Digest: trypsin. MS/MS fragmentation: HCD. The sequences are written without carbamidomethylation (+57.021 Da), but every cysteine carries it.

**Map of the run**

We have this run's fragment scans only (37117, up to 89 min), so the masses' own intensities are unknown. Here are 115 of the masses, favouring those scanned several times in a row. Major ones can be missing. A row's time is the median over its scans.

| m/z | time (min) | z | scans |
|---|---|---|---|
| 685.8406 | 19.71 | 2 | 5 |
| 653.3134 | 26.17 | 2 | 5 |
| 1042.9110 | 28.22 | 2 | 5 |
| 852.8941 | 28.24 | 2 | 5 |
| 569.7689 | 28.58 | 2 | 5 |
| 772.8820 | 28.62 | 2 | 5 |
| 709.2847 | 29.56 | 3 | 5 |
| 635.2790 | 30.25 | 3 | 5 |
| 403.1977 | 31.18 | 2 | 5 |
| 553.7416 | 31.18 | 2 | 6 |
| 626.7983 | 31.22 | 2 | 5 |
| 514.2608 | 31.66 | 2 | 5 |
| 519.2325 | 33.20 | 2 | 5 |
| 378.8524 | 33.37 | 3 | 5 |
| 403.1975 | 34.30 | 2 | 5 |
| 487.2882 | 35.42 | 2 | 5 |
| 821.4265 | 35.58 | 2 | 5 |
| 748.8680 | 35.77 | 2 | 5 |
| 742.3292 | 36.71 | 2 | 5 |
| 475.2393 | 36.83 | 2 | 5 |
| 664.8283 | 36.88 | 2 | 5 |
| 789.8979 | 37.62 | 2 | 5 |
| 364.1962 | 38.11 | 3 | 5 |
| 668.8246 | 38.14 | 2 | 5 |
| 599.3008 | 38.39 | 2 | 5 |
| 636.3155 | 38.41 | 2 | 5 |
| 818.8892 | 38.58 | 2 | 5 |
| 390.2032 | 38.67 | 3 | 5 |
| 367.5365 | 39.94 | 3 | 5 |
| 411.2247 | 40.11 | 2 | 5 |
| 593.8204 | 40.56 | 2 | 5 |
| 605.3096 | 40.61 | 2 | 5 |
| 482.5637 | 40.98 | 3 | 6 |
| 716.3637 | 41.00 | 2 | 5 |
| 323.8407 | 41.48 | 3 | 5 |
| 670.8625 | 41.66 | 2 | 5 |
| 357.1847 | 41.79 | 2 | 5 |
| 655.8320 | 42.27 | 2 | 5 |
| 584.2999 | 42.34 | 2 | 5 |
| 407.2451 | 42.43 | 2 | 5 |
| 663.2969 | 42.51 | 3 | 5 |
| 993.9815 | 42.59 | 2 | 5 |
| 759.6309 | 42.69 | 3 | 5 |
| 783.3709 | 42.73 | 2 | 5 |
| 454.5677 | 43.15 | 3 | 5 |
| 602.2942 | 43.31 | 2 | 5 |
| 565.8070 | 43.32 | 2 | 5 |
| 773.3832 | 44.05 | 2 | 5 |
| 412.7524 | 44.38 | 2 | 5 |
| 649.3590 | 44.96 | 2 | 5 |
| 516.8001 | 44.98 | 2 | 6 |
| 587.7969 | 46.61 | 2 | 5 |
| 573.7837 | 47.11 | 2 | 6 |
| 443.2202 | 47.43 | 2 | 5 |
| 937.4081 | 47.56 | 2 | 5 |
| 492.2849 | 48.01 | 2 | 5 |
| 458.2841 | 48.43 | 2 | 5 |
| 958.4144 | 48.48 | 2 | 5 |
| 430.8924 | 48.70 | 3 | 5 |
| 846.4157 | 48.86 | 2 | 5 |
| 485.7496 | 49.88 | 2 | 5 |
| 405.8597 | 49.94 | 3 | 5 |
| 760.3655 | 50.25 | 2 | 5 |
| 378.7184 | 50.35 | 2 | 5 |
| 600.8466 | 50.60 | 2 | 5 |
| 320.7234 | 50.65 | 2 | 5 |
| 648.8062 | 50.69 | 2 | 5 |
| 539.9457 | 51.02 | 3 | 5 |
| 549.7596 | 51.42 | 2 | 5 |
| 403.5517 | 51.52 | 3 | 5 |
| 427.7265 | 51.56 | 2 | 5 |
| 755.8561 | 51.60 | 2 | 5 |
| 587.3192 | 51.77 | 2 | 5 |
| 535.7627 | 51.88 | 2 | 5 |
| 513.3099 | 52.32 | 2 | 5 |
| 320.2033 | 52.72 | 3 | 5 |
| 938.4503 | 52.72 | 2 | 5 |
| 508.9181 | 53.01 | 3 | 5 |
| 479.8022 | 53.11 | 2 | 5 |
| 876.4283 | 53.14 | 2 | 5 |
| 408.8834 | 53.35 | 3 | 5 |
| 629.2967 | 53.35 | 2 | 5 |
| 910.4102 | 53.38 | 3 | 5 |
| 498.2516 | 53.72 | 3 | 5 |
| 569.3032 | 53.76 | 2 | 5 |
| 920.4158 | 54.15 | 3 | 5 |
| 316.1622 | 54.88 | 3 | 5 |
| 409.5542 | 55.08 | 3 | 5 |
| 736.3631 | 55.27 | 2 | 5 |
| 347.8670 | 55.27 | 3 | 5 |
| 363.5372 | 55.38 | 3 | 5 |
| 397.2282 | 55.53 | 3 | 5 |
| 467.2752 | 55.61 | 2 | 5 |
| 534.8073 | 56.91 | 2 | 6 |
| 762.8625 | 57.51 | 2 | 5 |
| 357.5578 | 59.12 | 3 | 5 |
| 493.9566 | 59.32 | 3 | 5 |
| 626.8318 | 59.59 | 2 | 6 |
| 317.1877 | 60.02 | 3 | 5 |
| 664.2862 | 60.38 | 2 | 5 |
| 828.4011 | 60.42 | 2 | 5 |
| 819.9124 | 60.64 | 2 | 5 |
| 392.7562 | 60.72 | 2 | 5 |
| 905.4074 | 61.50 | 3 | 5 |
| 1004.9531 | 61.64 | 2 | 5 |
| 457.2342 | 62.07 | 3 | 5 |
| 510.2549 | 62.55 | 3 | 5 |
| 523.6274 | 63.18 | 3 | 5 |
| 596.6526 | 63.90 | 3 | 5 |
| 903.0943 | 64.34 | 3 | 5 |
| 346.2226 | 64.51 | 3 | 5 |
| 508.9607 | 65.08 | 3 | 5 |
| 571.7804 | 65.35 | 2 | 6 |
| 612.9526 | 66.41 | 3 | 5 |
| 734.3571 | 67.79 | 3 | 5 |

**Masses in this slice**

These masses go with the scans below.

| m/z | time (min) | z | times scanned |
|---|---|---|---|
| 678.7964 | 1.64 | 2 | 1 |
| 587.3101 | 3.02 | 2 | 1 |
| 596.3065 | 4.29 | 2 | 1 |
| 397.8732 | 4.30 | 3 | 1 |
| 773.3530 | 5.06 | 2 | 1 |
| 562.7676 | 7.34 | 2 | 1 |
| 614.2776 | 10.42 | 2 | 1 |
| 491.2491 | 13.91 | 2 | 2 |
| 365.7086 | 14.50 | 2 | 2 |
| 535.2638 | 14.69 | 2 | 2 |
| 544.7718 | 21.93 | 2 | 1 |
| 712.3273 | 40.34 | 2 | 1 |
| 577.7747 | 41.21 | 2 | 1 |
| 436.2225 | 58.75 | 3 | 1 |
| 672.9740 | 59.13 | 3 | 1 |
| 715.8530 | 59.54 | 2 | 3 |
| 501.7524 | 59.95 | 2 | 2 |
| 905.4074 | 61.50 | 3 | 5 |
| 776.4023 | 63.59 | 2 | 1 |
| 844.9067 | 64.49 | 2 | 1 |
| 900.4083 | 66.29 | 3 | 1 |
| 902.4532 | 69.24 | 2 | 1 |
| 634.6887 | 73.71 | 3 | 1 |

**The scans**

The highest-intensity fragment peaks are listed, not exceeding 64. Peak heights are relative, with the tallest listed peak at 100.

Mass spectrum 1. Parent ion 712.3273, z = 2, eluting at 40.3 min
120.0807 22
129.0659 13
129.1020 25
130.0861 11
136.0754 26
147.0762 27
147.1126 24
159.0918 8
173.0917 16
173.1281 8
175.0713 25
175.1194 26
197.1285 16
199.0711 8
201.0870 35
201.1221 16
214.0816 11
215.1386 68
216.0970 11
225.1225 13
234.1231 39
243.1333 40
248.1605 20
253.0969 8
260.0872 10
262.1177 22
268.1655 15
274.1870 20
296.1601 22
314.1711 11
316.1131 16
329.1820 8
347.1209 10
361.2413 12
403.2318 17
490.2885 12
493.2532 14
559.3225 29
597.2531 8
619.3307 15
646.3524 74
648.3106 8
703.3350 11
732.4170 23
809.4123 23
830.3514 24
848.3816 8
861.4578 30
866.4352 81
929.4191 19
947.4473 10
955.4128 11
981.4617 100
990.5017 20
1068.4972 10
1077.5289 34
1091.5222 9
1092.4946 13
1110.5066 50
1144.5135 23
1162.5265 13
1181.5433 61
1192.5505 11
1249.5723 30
Fragment annotation:
| m/z | ion |
|---|---|
| 147.1126 | y(1) +K |
| 248.1605 | y(2) +T |
| 361.2413 | y(3) +L |
| 490.2885 | y(4) +E |
| 619.3307 | y(5) +E |
| 732.4170 | y(6) +L |
| 861.4578 | y(7) +E |
| 990.5017 | y(8) +E |
| 1077.5289 | y(9) +S |
| 1192.5505 | y(10) +D |
| 1249.5723 | y(11) +G |
| 175.0713 | b(2) +SS |
| 347.1209 | b(4) +GD |
| 129.1020 | y(1)-H2O |
| 130.0861 | y(1)-NH3 |
| 214.0816 | b(3)-H2O |
| 147.0762 | a(2) |
| 260.0872 | internal-SGD |
Peptide call: SSGDSEELEELTK (confidence 0.99)
Likely co-fragmented peptide: ELAEDGYSGVEVR, charge 2, m/z 712.34; its peaks: y(1) 175.1194, b(2) 243.1333, y(2) 274.1870, b(3) 314.1711, y(3) 403.2318, y(5) 559.3225, y(6) 646.3524, y(7) 809.4123, y(8) 866.4352, y(9) 981.4617, y(10) 1110.5066, y(11) 1181.5433

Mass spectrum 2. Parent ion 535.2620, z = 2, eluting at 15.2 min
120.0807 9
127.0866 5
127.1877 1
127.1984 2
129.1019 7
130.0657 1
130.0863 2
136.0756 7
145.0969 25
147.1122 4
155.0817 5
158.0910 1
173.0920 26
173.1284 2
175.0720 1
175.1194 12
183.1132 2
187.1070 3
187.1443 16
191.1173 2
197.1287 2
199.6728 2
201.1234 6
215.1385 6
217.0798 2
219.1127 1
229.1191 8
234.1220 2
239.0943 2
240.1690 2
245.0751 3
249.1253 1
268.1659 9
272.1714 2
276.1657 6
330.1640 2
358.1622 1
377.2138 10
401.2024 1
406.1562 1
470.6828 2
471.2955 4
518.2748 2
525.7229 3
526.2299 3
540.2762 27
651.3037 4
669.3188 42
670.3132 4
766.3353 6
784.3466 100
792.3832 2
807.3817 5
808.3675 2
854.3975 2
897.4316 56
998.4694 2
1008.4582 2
Fragment annotation:
| m/z | ion |
|---|---|
| 175.1194 | y(1) +R |
| 276.1657 | y(2) +T |
| 377.2138 | y(3) +T |
| 540.2762 | y(4) +Y |
| 669.3188 | y(5) +E |
| 784.3466 | y(6) +D |
| 897.4316 | y(7) +I |
| 998.4694 | y(8) +T |
| 173.0920 | b(2) +AT |
| 401.2024 | b(4) +ID |
| 158.0910 | y(1)-NH3 |
| 651.3037 | y(5)-H2O |
| 766.3353 | y(6)-H2O |
| 155.0817 | b(2)-H2O |
| 268.1659 | b(3)-H2O |
| 145.0969 | a(2) |
| 187.1443 | internal-TI-CO |
| 197.1287 | internal-TI-H2O |
| 201.1234 | internal-ID-CO |
| 215.1385 | internal-TI |
| 217.0798 | internal-DE-CO |
| 229.1191 | internal-ID |
| 245.0751 | internal-DE |
| 330.1640 | internal-TID |
| 358.1622 | internal-IDE |
| 136.0756 | imm(Y) |
Peptide call: ATIDEYTTR (confidence 0.99)

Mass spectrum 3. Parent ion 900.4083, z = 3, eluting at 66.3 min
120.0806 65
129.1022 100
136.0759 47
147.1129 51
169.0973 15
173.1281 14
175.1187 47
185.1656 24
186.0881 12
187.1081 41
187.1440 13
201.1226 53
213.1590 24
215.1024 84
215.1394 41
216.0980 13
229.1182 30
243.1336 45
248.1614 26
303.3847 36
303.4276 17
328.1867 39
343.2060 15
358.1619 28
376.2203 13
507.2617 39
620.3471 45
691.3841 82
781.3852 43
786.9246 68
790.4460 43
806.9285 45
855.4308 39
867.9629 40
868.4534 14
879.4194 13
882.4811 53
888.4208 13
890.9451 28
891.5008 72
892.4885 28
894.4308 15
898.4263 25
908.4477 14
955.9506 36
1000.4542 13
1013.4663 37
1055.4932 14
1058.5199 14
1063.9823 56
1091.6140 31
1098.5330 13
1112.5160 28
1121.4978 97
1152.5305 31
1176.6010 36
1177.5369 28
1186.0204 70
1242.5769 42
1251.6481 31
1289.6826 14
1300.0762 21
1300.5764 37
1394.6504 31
Fragment annotation:
| m/z | ion |
|---|---|
| 147.1129 | y(1) +K |
| 248.1614 | y(2) +T |
| 376.2203 | y(3) +Q |
| 507.2617 | y(4) +M |
| 620.3471 | y(5) +L |
| 691.3841 | y(6) +A |
| 790.4460 | y(7) +V |
| 891.5008 | y(8) +T |
| 1091.6140 | y(10) +SL |
| 1251.6481 | y(11) +C |
| 898.4263 | y(16)++ |
| 955.9506 | y(17)++ +D |
| 1013.4663 | y(18)++ +D |
| 1063.9823 | y(19)++ +T |
| 1121.4978 | y(20)++ +D |
| 1186.0204 | y(21)++ +E |
| 1242.5769 | y(22)++ +L |
| 1300.0762 | y(23)++ +D |
| 215.1024 | b(2) +VD |
| 328.1867 | b(3) +L |
| 129.1022 | y(1)-H2O |
| 187.1081 | a(2) |
| 173.1281 | internal-SL-CO |
| 187.1440 | internal-LT-CO |
| 201.1226 | internal-SL |
| 215.1394 | internal-LT |
| 229.1182 | internal-DL |
| 243.1336 | internal-LE |
| 358.1619 | internal-DLE |
| 1300.5764 | y(23)++ iso1 |
Peptide call: VDLEDTDDDADDKCSLTVALMQTK selected as M+1 (confidence 0.99)

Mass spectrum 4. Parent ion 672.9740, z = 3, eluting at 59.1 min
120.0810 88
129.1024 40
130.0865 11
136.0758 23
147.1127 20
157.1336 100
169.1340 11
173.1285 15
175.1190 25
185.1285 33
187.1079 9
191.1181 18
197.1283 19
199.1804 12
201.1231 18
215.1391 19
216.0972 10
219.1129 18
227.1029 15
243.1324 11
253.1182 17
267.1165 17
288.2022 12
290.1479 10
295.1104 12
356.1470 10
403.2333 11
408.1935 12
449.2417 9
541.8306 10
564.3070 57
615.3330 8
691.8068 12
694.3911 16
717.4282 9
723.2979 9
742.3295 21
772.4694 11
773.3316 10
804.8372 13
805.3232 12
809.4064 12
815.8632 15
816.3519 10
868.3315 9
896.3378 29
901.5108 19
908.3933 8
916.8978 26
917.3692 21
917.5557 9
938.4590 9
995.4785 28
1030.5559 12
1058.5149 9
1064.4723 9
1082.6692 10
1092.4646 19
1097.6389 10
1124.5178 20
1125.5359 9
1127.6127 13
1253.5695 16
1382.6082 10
Fragment annotation:
| m/z | ion |
|---|---|
| 175.1190 | y(1) +R |
| 290.1479 | y(2) +D |
| 403.2333 | y(3) +L |
| 694.3911 | y(5) +YK |
| 809.4064 | y(6) +D |
| 938.4590 | y(7) +E |
| 995.4785 | y(8) +G |
| 1124.5178 | y(9) +E |
| 1253.5695 | y(10) +E |
| 1382.6082 | y(11) +E |
| 691.8068 | y(11)++ |
| 742.3295 | y(12)++ +T |
| 815.8632 | y(13)++ +F |
| 916.8978 | y(15)++ +SD |
| 185.1285 | b(2) +AI |
| 908.3933 | y(15)-NH3++ |
| 157.1336 | a(2) |
| 173.1285 | internal-IS-CO |
| 201.1231 | internal-IS |
| 120.0810 | imm(F) |
| 136.0758 | imm(Y) |
Peptide call: AISDFTEEEGEDYKLDR (confidence 0.99)

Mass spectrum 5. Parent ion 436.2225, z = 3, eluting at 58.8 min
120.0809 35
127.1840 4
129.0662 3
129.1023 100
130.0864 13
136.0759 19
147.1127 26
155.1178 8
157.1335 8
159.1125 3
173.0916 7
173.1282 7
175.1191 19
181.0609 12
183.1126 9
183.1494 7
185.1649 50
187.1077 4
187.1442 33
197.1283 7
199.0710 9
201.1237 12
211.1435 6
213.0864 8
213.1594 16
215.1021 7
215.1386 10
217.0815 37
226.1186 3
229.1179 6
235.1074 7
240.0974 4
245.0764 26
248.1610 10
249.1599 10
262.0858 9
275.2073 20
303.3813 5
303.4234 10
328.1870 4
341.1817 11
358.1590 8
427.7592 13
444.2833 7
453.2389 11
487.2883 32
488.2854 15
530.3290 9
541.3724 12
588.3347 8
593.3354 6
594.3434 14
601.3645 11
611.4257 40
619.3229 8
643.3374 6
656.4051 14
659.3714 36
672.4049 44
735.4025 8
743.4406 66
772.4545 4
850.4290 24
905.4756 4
Fragment annotation:
| m/z | ion |
|---|---|
| 147.1127 | y(1) +K |
| 275.2073 | y(2) +K |
| 487.2883 | y(4) +PD |
| 588.3347 | y(5) +T |
| 735.4025 | y(6) +F |
| 850.4290 | y(7) +D |
| 245.0764 | b(2) +DE |
| 358.1590 | b(3) +L |
| 129.1023 | y(1)-H2O |
| 130.0864 | y(1)-NH3 |
| 187.1077 | y(3)-NH3++ |
| 217.0815 | a(2) |
| 328.1870 | internal-LVD |
| 341.1817 | internal-PDK |
| 120.0809 | imm(F) |
Peptide call: DELVDFTPDKK (confidence 0.99)

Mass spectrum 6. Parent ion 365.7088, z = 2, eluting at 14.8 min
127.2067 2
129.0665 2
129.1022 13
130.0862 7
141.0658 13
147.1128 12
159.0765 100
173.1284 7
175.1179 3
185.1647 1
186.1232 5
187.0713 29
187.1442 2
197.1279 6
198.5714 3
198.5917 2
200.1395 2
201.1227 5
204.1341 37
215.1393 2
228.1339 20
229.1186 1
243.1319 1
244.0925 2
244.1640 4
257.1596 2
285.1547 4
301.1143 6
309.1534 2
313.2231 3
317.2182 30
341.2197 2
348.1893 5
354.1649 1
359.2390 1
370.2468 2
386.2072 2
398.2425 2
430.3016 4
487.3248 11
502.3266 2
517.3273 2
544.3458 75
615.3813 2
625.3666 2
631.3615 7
Fragment annotation:
| m/z | ion |
|---|---|
| 147.1128 | y(1) +K |
| 204.1341 | y(2) +G |
| 317.2182 | y(3) +I |
| 430.3016 | y(4) +I |
| 487.3248 | y(5) +G |
| 244.1640 | y(5)++ |
| 544.3458 | y(6) +G |
| 615.3813 | y(7) +A |
| 187.0713 | b(2) +DA |
| 244.0925 | b(3) +G |
| 301.1143 | b(4) +G |
| 129.1022 | y(1)-H2O |
| 130.0862 | y(1)-NH3 |
| 186.1232 | y(2)-H2O |
| 159.0765 | a(2) |
| 129.0665 | internal-AG |
| 228.1339 | internal-GGI |
| 341.2197 | internal-GGII |
Peptide call: DAGGIIGK (confidence 0.99)

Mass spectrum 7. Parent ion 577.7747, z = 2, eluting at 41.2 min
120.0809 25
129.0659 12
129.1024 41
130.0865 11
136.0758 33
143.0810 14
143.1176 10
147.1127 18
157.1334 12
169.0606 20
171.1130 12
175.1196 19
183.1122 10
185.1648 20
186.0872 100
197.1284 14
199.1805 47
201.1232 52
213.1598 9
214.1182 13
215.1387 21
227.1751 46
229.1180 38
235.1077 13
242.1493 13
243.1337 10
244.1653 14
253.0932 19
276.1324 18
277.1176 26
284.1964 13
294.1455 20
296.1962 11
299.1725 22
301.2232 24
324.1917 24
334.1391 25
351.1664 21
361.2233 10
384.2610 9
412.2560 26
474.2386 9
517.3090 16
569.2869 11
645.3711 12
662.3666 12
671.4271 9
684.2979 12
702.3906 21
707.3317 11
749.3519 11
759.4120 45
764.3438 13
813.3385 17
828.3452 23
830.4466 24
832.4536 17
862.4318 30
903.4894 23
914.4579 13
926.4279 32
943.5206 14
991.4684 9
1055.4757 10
Fragment annotation:
| m/z | ion |
|---|---|
| 147.1127 | y(1) +K |
| 294.1455 | y(2) +M[Oxidation] |
| 684.2979 | y(5) +DQF |
| 813.3385 | y(6) +E |
| 926.4279 | y(7) +L |
| 1055.4757 | y(8) +E |
| 229.1180 | b(2) +VE |
| 129.1024 | y(1)-H2O |
| 130.0865 | y(1)-NH3 |
| 277.1176 | y(2)-NH3 |
| 334.1391 | y(5)-NH3++ |
| 862.4318 | y(7)-CH4SO |
| 991.4684 | y(8)-CH4SO |
| 324.1917 | b(3)-H2O |
| 201.1232 | a(2) |
| 120.0809 | imm(F) |
Peptide call: VELEDQFM[Oxidation]K (confidence 0.95)

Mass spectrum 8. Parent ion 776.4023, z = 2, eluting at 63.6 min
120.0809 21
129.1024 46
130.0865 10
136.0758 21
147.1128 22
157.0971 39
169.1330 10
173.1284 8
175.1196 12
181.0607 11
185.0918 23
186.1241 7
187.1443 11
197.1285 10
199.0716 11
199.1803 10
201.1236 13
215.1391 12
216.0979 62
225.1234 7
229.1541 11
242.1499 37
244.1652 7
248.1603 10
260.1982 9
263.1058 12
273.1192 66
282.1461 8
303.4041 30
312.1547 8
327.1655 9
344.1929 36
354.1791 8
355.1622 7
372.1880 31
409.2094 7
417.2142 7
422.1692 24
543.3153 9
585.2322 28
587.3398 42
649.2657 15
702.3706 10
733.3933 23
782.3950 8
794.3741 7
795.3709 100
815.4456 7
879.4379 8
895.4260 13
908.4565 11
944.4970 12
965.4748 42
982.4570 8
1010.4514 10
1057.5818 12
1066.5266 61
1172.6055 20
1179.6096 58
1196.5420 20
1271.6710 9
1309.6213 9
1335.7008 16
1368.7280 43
Fragment annotation: no assignments
Peptide call: unidentified
Several fragments fit a peptide of similar m/z: SQGVITGLPLYCDK, charge 2, m/z 775.90; its peaks: y(1) 147.1128, b(2) 216.0979, b(3) 273.1192, b(4) 372.1880, y(3) 422.1692, y(4) 585.2322, y(6) 795.3709, y(7) 908.4565, y(8) 965.4748, y(9) 1066.5266, y(10) 1179.6096, y(12) 1335.7008

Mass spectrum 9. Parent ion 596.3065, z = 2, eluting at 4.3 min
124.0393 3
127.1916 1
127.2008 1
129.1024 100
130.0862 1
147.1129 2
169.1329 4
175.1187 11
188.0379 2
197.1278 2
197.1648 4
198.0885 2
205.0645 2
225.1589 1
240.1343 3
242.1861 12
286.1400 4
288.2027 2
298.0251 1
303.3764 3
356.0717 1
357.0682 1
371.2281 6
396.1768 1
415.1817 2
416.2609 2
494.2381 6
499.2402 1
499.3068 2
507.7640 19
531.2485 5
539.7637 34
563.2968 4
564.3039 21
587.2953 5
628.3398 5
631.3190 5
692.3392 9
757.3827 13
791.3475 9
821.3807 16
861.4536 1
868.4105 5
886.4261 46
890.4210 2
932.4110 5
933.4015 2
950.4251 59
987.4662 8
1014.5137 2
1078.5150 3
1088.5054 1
Fragment annotation:
| m/z | ion |
|---|---|
| 175.1187 | y(1) +R |
| 288.2027 | y(2) +I |
| 416.2609 | y(3) +Q |
| 563.2968 | y(4) +M[Oxidation] |
| 692.3392 | y(5) +E |
| 821.3807 | y(6) +E |
| 950.4251 | y(7) +E |
| 1078.5150 | y(8) +K |
| 539.7637 | y(8)++ |
| 242.1861 | b(2) +IK |
| 371.2281 | b(3) +E |
| 628.3398 | y(5)-CH4SO |
| 757.3827 | y(6)-CH4SO |
| 886.4261 | y(7)-CH4SO |
| 932.4110 | y(7)-H2O |
| 933.4015 | y(7)-NH3 |
| 1014.5137 | y(8)-CH4SO |
| 507.7640 | y(8)-CH4SO++ |
| 531.2485 | y(8)-NH3++ |
| 225.1589 | b(2)-NH3 |
| 564.3039 | prec-CH4SO++ |
| 587.2953 | prec-H2O++ |
Peptide call: IKEEEM[Oxidation]QIR (confidence 0.99)

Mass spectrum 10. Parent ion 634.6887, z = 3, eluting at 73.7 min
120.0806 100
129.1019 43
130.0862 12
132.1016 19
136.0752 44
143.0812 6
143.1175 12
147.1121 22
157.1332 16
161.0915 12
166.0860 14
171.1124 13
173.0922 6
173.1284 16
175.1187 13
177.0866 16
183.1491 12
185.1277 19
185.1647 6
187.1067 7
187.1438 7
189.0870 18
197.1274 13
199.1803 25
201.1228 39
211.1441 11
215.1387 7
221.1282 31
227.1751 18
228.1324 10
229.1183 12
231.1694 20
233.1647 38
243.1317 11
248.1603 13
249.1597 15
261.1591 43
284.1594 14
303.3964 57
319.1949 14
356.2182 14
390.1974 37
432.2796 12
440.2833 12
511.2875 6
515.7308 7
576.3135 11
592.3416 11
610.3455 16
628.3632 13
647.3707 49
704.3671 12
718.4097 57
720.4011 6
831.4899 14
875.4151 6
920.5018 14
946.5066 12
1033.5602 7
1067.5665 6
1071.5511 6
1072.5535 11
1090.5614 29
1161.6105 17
Fragment annotation:
| m/z | ion |
|---|---|
| 147.1121 | y(1) +K |
| 248.1603 | y(2) +T |
| 319.1949 | y(3) +A |
| 432.2796 | y(4) +L |
| 647.3707 | y(6) +SQ |
| 718.4097 | y(7) +A |
| 831.4899 | y(8) +L |
| 946.5066 | y(9) +D |
| 1033.5602 | y(10) +S |
| 1090.5614 | y(11) +G |
| 1161.6105 | y(12) +A |
| 189.0870 | b(2) +ST |
| 628.3632 | b(7) |
| 1071.5511 | b(12) |
| 129.1019 | y(1)-H2O |
| 130.0862 | y(1)-NH3 |
| 1072.5535 | y(11)-H2O |
| 284.1594 | b(3)-H2O |
| 511.2875 | b(6)-H2O |
| 610.3455 | b(7)-H2O |
| 161.0915 | a(2) |
| 228.1324 | internal-LGG |
Peptide call: STLGGLVLAGSDLASQLATK (confidence 0.99)

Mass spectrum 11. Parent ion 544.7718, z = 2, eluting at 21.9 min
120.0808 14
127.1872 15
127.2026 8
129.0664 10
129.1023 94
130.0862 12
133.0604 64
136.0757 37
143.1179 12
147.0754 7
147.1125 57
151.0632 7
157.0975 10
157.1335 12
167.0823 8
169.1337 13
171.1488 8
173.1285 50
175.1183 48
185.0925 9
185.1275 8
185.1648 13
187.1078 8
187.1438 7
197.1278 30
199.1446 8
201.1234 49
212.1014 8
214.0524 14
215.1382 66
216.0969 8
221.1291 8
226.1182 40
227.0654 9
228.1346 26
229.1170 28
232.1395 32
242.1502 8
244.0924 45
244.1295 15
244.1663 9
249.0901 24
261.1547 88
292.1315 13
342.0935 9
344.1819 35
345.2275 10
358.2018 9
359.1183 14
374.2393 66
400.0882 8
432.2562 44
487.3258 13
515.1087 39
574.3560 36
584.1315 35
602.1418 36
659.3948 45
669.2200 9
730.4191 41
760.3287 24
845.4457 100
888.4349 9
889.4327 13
Fragment annotation:
| m/z | ion |
|---|---|
| 175.1183 | y(1) +R |
| 232.1395 | y(2) +G |
| 345.2275 | y(3) +I |
| 432.2562 | y(4) +S |
| 730.4191 | y(7) +ANL |
| 845.4457 | y(8) +D |
| 244.0924 | b(2) +DQ |
| 359.1183 | b(3) +D |
| 227.0654 | b(2)-NH3 |
| 342.0935 | b(3)-NH3 |
| 216.0969 | a(2) |
Peptide call: DQDANLSIGR (confidence 0.99)

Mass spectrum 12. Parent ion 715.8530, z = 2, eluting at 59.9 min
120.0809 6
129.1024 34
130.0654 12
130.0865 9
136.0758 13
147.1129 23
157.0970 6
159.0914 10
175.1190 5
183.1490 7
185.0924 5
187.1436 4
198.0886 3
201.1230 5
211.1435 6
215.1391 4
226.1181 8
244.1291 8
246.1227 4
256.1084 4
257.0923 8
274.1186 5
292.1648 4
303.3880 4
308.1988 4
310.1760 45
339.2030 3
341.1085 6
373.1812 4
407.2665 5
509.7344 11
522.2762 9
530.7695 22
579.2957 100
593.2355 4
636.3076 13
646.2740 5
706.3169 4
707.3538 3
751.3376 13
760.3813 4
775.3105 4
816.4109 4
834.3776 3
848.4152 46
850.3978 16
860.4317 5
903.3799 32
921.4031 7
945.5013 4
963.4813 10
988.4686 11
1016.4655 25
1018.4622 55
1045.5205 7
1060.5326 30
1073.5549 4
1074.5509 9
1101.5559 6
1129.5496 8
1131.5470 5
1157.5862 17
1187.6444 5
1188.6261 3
Fragment annotation:
| m/z | ion |
|---|---|
| 147.1129 | y(1) +K |
| 310.1760 | y(2) +Y |
| 850.3978 | y(7) |
| 963.4813 | y(8) +L |
| 1060.5326 | y(9) +P |
| 530.7695 | y(9)++ |
| 1157.5862 | y(10) +P |
| 579.2957 | y(10)++ |
| 274.1186 | b(2) +WS |
| 129.1024 | y(1)-H2O |
| 130.0865 | y(1)-NH3 |
| 292.1648 | y(2)-H2O |
| 256.1084 | b(2)-H2O |
| 246.1227 | a(2) |
| 157.0970 | internal-SP-CO |
| 183.1490 | internal-PL-CO |
| 185.0924 | internal-SP |
| 211.1435 | internal-PL |
| 308.1988 | internal-PPL |
| 407.2665 | internal-PPLV |
| 136.0758 | imm(Y) |
| 159.0914 | imm(W) |
Peptide call: WSPPLVDNPDYK (confidence 0.99)

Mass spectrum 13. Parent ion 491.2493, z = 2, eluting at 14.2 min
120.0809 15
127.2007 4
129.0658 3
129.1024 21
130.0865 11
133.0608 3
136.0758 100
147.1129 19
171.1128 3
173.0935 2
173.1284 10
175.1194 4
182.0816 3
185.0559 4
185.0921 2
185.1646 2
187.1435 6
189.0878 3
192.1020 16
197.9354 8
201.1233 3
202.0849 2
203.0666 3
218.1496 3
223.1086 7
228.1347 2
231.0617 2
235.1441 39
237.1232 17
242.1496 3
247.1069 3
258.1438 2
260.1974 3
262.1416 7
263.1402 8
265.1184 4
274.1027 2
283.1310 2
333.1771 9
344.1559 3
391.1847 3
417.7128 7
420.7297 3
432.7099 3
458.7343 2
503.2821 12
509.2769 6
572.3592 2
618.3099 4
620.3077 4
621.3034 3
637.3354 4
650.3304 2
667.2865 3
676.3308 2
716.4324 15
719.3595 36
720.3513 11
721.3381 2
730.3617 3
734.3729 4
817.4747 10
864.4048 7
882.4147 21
Fragment annotation:
| m/z | ion |
|---|---|
| 147.1129 | y(1) +K |
| 262.1416 | y(2) +D |
| 333.1771 | y(3) +A |
| 503.2821 | y(5) +GI |
| 618.3099 | y(6) +D |
| 719.3595 | y(7) +T |
| 882.4147 | y(8) +Y |
| 263.1402 | b(2) +VY |
| 720.3513 | b(7) |
| 129.1024 | y(1)-H2O |
| 130.0865 | y(1)-NH3 |
| 864.4048 | y(8)-H2O |
| 432.7099 | y(8)-H2O++ |
| 235.1441 | a(2) |
| 171.1128 | internal-GI |
| 237.1232 | internal-YT-CO |
| 242.1496 | internal-GIA |
| 247.1069 | internal-YT-H2O |
| 265.1184 | internal-YT |
| 274.1027 | internal-TDG |
| 136.0758 | imm(Y) |
Peptide call: VYTDGIADK (confidence 0.99)

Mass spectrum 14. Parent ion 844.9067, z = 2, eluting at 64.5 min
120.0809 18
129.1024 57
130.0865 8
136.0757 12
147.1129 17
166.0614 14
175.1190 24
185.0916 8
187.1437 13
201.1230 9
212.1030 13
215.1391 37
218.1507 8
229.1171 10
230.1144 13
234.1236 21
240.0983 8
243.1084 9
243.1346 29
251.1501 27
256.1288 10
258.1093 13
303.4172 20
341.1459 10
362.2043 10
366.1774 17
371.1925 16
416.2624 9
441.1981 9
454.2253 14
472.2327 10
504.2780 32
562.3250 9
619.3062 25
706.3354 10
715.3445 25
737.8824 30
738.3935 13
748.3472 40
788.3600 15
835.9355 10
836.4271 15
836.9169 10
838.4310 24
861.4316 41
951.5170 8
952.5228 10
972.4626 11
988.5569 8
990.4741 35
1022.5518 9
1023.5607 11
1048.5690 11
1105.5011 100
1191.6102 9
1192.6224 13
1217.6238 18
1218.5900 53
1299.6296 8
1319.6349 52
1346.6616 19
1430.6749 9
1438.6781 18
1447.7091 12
Fragment annotation:
| m/z | ion |
|---|---|
| 147.1129 | y(1) +K |
| 362.2043 | y(3) +NT |
| 838.4310 | y(7) |
| 1438.6781 | y(12) |
| 251.1501 | b(2) +IH |
| 366.1774 | b(3) +D |
| 129.1024 | y(1)-H2O |
| 130.0865 | y(1)-NH3 |
| 120.0809 | imm(F) |
Peptide call: IHDLENEFE[Methyl]SVNTK (confidence 0.25)

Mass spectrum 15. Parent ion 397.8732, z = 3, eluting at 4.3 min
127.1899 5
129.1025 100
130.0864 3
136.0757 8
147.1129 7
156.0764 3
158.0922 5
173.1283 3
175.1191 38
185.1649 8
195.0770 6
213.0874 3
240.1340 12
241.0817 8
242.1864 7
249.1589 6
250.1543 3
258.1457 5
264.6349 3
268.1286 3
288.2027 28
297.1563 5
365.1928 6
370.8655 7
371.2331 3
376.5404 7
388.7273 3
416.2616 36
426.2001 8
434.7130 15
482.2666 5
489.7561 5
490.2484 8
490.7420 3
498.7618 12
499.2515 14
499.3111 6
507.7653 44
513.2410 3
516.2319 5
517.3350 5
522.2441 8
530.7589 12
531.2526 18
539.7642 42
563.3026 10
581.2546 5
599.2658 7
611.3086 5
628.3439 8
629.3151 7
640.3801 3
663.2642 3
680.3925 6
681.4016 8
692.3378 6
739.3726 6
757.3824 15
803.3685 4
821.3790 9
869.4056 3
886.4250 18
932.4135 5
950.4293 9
Same neutral mass as scan 9, in a different charge state and at about the same time. The peaks in common include scan 9's y(1), y(2), y(3), y(4), y(5), y(6), y(7) and y(8)++.
Fragment annotation:
| m/z | ion |
|---|---|
| 175.1191 | y(1) +R |
| 288.2027 | y(2) +I |
| 416.2616 | y(3) +Q |
| 563.3026 | y(4) +M[Oxidation] |
| 692.3378 | y(5) +E |
| 821.3790 | y(6) +E |
| 950.4293 | y(7) +E |
| 539.7642 | y(8)++ +K |
| 242.1864 | b(2) +IK |
| 371.2331 | b(3) +E |
| 629.3151 | b(5) +EE |
| 158.0922 | y(1)-NH3 |
| 628.3439 | y(5)-CH4SO |
| 757.3824 | y(6)-CH4SO |
| 803.3685 | y(6)-H2O |
| 886.4250 | y(7)-CH4SO |
| 932.4135 | y(7)-H2O |
| 507.7653 | y(8)-CH4SO++ |
| 530.7589 | y(8)-H2O++ |
| 531.2526 | y(8)-NH3++ |
| 482.2666 | b(4)-H2O |
| 611.3086 | b(5)-H2O |
| 376.5404 | prec-CH4SO+++ |
| 516.2319 | internal-KEEE |
Peptide call: IKEEEM[Oxidation]QIR (confidence 0.99)

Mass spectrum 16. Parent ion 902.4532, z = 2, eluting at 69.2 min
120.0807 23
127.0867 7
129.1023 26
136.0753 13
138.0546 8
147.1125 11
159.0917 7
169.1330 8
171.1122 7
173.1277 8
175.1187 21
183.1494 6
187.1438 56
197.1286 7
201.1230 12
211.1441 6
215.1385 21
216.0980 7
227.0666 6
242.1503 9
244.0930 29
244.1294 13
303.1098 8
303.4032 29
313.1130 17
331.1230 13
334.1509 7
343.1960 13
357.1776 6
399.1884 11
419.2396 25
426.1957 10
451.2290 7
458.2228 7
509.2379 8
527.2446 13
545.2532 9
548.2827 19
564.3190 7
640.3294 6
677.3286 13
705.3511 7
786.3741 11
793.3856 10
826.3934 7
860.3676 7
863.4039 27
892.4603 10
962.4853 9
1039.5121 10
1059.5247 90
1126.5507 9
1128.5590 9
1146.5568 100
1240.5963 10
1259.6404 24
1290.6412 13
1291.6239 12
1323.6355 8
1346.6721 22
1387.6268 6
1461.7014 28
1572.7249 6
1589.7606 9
Fragment annotation:
| m/z | ion |
|---|---|
| 175.1187 | y(1) +R |
| 419.2396 | y(3) +PF |
| 548.2827 | y(4) +E |
| 677.3286 | y(5) +E |
| 863.4039 | y(6) +W |
| 1059.5247 | y(8) +PV |
| 1146.5568 | y(9) +S |
| 1259.6404 | y(10) +I |
| 1346.6721 | y(11) +S |
| 1461.7014 | y(12) +D |
| 1589.7606 | y(13) +Q |
| 215.1385 | b(2) +TI |
| 343.1960 | b(3) +Q |
| 458.2228 | b(4) +D |
| 545.2532 | b(5) +S |
| 1572.7249 | y(13)-NH3 |
| 786.3741 | y(13)-H2O++ |
| 197.1286 | b(2)-H2O |
| 527.2446 | b(5)-H2O |
| 640.3294 | b(6)-H2O |
| 187.1438 | a(2) |
| 173.1277 | internal-SI-CO |
| 201.1230 | internal-SI |
| 216.0980 | internal-QD-CO |
| 242.1503 | internal-IQ |
| 244.0930 | internal-QD |
| 313.1130 | internal-QDS-H2O |
| 331.1230 | internal-QDS |
| 357.1776 | internal-IQD |
| 120.0807 | imm(F) |
| 159.0917 | imm(W) |
Peptide call: TIQDSISPVWEEPFR (confidence 0.99)

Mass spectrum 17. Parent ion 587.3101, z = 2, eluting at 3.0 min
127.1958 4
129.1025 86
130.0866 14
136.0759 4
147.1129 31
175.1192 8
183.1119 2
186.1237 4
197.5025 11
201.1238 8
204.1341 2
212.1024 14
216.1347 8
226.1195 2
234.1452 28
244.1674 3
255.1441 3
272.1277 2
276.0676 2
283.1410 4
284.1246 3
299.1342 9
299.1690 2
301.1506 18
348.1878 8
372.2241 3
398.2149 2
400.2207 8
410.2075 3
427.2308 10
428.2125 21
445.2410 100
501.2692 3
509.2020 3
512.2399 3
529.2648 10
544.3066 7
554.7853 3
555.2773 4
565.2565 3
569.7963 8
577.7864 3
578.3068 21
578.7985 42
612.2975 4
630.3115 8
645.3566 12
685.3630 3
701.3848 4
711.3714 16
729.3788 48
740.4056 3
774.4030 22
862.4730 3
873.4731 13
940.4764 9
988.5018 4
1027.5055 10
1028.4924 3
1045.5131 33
Fragment annotation:
| m/z | ion |
|---|---|
| 147.1129 | y(1) +K |
| 234.1452 | y(2) +S |
| 348.1878 | y(3) +N |
| 445.2410 | y(4) +P |
| 544.3066 | y(5) +V |
| 645.3566 | y(6) +T |
| 774.4030 | y(7) +E |
| 873.4731 | y(8) +V |
| 988.5018 | y(9) +D |
| 1045.5131 | y(10) +G |
| 186.1237 | b(2) +KG |
| 301.1506 | b(3) +D |
| 400.2207 | b(4) +V |
| 529.2648 | b(5) +E |
| 630.3115 | b(6) +T |
| 729.3788 | b(7) +V |
| 940.4764 | b(9) +PN |
| 1027.5055 | b(10) +S |
| 129.1025 | y(1)-H2O |
| 130.0866 | y(1)-NH3 |
| 216.1347 | y(2)-H2O |
| 427.2308 | y(4)-H2O |
| 428.2125 | y(4)-NH3 |
| 1028.4924 | y(10)-NH3 |
| 283.1410 | b(3)-H2O |
| 284.1246 | b(3)-NH3 |
| 512.2399 | b(5)-NH3 |
| 612.2975 | b(6)-H2O |
| 711.3714 | b(7)-H2O |
| 372.2241 | a(4) |
| 501.2692 | a(5) |
| 701.3848 | a(7) |
| 578.3068 | prec-H2O++ |
| 578.7985 | prec-NH3++ |
| 183.1119 | internal-TV-H2O |
| 201.1238 | internal-TV |
| 212.1024 | internal-PN |
| 299.1342 | internal-PNS |
Peptide call: KGDVETVPNSK (confidence 0.99)

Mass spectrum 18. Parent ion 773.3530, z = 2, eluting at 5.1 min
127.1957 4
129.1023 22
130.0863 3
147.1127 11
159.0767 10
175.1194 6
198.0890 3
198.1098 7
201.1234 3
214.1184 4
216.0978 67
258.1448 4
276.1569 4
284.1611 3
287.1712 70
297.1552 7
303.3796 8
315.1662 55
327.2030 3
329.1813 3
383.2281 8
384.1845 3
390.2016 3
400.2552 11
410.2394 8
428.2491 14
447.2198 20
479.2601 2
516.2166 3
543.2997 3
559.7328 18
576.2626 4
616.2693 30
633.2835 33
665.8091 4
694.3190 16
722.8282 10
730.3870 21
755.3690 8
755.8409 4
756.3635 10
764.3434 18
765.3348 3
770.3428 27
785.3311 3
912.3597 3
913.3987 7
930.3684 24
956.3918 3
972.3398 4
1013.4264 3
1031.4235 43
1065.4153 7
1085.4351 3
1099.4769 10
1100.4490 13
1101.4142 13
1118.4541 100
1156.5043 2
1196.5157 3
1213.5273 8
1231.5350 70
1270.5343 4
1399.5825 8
Fragment annotation:
| m/z | ion |
|---|---|
| 147.1127 | y(1) +K |
| 276.1569 | y(2) +E |
| 390.2016 | y(3) +N |
| 447.2198 | y(4) +G |
| 576.2626 | y(5) +E |
| 633.2835 | y(6) +G |
| 770.3428 | y(7) +H |
| 930.3684 | y(8) +C |
| 1031.4235 | y(9) +T |
| 516.2166 | y(9)++ |
| 1118.4541 | y(10) +S |
| 559.7328 | y(10)++ |
| 1231.5350 | y(11) +L |
| 616.2693 | y(11)++ |
| 665.8091 | y(12)++ +V |
| 694.3190 | y(13)++ +G |
| 722.8282 | y(14)++ +G |
| 159.0767 | b(2) +TG |
| 216.0978 | b(3) +G |
| 315.1662 | b(4) +V |
| 428.2491 | b(5) +L |
| 1099.4769 | b(11) |
| 1156.5043 | b(12) +G |
| 1270.5343 | b(13) +N |
| 1399.5825 | b(14) +E |
| 129.1023 | y(1)-H2O |
| 130.0863 | y(1)-NH3 |
| 258.1448 | y(2)-H2O |
| 912.3597 | y(8)-H2O |
| 1100.4490 | y(10)-H2O |
| 1101.4142 | y(10)-NH3 |
| 1213.5273 | y(11)-H2O |
| 198.0890 | b(3)-H2O |
| 297.1552 | b(4)-H2O |
| 410.2394 | b(5)-H2O |
| 287.1712 | a(4) |
| 400.2552 | a(5) |
| 764.3434 | prec-H2O++ |
| 201.1234 | internal-LS |
| 214.1184 | internal-GGV |
| 327.2030 | internal-GGVL |
Peptide call: TGGVLSTCHGEGNEK (confidence 0.99)

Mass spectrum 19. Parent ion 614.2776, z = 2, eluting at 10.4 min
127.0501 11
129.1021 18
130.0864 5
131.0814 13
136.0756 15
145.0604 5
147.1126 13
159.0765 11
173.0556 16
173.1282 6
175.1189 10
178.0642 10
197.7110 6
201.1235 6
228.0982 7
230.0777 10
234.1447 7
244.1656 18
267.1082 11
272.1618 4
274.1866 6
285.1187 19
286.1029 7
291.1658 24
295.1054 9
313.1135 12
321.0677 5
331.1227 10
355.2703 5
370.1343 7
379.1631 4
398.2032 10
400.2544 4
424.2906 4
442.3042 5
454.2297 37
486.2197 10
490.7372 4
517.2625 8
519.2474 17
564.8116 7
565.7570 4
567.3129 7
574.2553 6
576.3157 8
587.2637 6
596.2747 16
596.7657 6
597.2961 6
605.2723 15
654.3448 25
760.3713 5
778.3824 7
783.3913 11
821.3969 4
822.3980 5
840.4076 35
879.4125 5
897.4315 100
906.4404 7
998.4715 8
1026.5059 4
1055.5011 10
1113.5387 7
Fragment annotation:
| m/z | ion |
|---|---|
| 147.1126 | y(1) +K |
| 234.1447 | y(2) +S |
| 291.1658 | y(3) +G |
| 454.2297 | y(4) +Y |
| 567.3129 | y(5) +I |
| 654.3448 | y(6) +S |
| 783.3913 | y(7) +E |
| 840.4076 | y(8) +G |
| 897.4315 | y(9) +G |
| 998.4715 | y(10) +T |
| 1055.5011 | y(11) +G |
| 173.0556 | b(2) +GD |
| 230.0777 | b(3) +G |
| 331.1227 | b(4) +T |
| 129.1021 | y(1)-H2O |
| 130.0864 | y(1)-NH3 |
| 822.3980 | y(8)-H2O |
| 879.4125 | y(9)-H2O |
| 490.7372 | y(10)-H2O++ |
| 519.2474 | y(11)-H2O++ |
| 313.1135 | b(4)-H2O |
| 370.1343 | b(5)-H2O |
| 145.0604 | a(2) |
| 605.2723 | prec-H2O++ |
| 131.0814 | internal-GT-CO |
| 159.0765 | internal-GT |
| 173.1282 | internal-SI-CO |
| 201.1235 | internal-SI |
| 136.0756 | imm(Y) |
Peptide call: GDGTGGESIYGSK (confidence 0.99)

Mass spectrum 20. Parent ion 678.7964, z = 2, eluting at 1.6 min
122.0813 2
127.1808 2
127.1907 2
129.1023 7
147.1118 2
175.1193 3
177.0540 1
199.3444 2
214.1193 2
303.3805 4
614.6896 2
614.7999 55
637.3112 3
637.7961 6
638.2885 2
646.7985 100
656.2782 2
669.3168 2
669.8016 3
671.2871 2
Fragment annotation: no assignments
Peptide call: no confident match

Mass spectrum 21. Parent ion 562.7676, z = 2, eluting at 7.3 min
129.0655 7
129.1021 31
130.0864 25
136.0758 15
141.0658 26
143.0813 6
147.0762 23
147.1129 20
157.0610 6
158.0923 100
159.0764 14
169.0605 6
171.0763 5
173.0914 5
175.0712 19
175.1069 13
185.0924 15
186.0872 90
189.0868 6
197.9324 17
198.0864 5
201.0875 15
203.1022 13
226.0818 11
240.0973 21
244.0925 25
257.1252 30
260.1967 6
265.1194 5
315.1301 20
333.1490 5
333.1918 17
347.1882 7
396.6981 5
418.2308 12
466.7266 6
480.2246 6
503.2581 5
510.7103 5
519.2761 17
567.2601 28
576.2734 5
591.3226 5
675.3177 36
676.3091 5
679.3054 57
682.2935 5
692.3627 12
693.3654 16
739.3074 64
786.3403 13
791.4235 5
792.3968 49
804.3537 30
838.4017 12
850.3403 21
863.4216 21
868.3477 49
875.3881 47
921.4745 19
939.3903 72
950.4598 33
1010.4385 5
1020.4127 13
Fragment annotation:
| m/z | ion |
|---|---|
| 147.1129 | y(1) +K |
| 347.1882 | y(3) +AE |
| 418.2308 | y(4) +A |
| 519.2761 | y(5) +T |
| 679.3054 | y(6) +C |
| 792.3968 | y(7) +L |
| 396.6981 | y(7)++ |
| 863.4216 | y(8) +A |
| 950.4598 | y(9) +S |
| 175.0712 | b(2) +SS |
| 129.1021 | y(1)-H2O |
| 130.0864 | y(1)-NH3 |
| 466.7266 | y(9)-H2O++ |
| 157.0610 | b(2)-H2O |
| 244.0925 | b(3)-H2O |
| 315.1301 | b(4)-H2O |
| 147.0762 | a(2) |
Peptide call: SSSALCTAAEK (confidence 0.99)

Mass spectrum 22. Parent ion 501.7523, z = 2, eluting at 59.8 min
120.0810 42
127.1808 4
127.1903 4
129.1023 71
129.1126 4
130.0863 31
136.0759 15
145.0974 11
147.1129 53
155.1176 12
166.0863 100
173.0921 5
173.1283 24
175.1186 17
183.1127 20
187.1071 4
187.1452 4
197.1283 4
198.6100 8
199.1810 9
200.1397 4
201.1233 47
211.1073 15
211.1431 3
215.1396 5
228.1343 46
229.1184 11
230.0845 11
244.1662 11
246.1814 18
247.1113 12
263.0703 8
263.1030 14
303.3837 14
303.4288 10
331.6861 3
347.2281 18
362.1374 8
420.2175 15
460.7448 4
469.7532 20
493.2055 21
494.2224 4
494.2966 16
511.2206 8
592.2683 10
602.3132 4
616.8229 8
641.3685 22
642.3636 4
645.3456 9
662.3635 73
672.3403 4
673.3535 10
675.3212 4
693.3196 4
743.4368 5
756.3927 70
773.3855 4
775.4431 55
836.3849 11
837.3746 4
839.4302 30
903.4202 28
Fragment annotation:
| m/z | ion |
|---|---|
| 147.1129 | y(1) +K |
| 246.1814 | y(2) +V |
| 347.2281 | y(3) +T |
| 494.2966 | y(4) +F |
| 641.3685 | y(5) +F |
| 756.3927 | y(6) +D |
| 903.4202 | y(7) +M[Oxidation] |
| 247.1113 | b(2) +VM[Oxidation] |
| 362.1374 | b(3) +D |
| 129.1023 | y(1)-H2O |
| 130.0863 | y(1)-NH3 |
| 839.4302 | y(7)-CH4SO |
| 183.1127 | b(2)-CH4SO |
| 693.3196 | b(6)-CH4SO |
| 469.7532 | prec-CH4SO++ |
| 511.2206 | internal-DFFT |
| 120.0810 | imm(F) |
Peptide call: VM[Oxidation]DFFTVK (confidence 0.99)

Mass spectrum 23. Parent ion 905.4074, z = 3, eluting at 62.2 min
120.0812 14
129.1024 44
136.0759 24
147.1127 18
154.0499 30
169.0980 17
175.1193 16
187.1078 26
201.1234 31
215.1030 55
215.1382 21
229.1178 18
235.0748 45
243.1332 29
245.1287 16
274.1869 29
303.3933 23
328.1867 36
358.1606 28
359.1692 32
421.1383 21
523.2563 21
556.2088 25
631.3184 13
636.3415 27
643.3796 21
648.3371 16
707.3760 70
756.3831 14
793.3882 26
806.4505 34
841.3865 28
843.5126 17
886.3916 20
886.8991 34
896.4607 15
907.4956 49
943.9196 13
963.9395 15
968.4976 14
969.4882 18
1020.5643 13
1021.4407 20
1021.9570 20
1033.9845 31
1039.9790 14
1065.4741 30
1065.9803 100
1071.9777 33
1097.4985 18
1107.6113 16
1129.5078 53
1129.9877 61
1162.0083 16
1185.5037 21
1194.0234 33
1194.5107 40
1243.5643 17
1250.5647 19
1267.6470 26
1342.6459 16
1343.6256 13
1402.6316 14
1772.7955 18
Fragment annotation:
| m/z | ion |
|---|---|
| 147.1127 | y(1) +K |
| 523.2563 | y(4) +M[Oxidation]QT |
| 636.3415 | y(5) +L |
| 707.3760 | y(6) +A |
| 806.4505 | y(7) +V |
| 907.4956 | y(8) +T |
| 1020.5643 | y(9) +L |
| 1107.6113 | y(10) +S |
| 1267.6470 | y(11) +C |
| 963.9395 | y(17)++ |
| 1021.4407 | y(18)++ +D |
| 1071.9777 | y(19)++ +T |
| 1129.5078 | y(20)++ +D |
| 1194.0234 | y(21)++ +E |
| 1250.5647 | y(22)++ +L |
| 215.1030 | b(2) +VD |
| 328.1867 | b(3) +L |
| 129.1024 | y(1)-H2O |
| 643.3796 | y(6)-CH4SO |
| 1039.9790 | y(19)-CH4SO++ |
| 1097.4985 | y(20)-CH4SO++ |
| 1185.5037 | y(21)-NH3++ |
| 187.1078 | a(2) |
| 358.1606 | internal-DLE |
Peptide call: VDLEDTDDDADDKCSLTVALM[Oxidation]QTK (confidence 0.99)

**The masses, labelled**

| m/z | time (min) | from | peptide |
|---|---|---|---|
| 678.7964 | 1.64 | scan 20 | not assigned |
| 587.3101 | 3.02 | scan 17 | KGDVETVPNSK |
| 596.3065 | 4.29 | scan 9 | IKEEEM[Oxidation]QIR |
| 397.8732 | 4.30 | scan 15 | IKEEEM[Oxidation]QIR |
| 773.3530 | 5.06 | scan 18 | TGGVLSTCHGEGNEK |
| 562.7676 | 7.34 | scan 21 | SSSALCTAAEK |
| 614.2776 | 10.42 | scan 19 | GDGTGGESIYGSK |
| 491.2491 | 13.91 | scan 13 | VYTDGIADK |
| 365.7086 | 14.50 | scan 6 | DAGGIIGK |
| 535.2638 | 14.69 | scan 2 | ATIDEYTTR |
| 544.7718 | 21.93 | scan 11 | DQDANLSIGR |
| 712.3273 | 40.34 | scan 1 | SSGDSEELEELTK |
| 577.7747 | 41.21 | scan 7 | VELEDQFM[Oxidation]K |
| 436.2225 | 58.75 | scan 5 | DELVDFTPDKK |
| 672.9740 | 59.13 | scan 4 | AISDFTEEEGEDYKLDR |
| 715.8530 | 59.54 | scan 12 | WSPPLVDNPDYK |
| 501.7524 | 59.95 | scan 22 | VM[Oxidation]DFFTVK |
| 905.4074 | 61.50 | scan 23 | VDLEDTDDDADDKCSLTVALM[Oxidation]QTK |
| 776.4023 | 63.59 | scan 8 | not assigned |
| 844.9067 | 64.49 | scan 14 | IHDLENEFE[Methyl]SVNTK (only a guess) |
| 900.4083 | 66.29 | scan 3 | VDLEDTDDDADDKCSLTVALMQTK selected as M+1 |
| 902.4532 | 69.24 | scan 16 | TIQDSISPVWEEPFR |
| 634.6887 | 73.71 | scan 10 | STLGGLVLAGSDLASQLATK |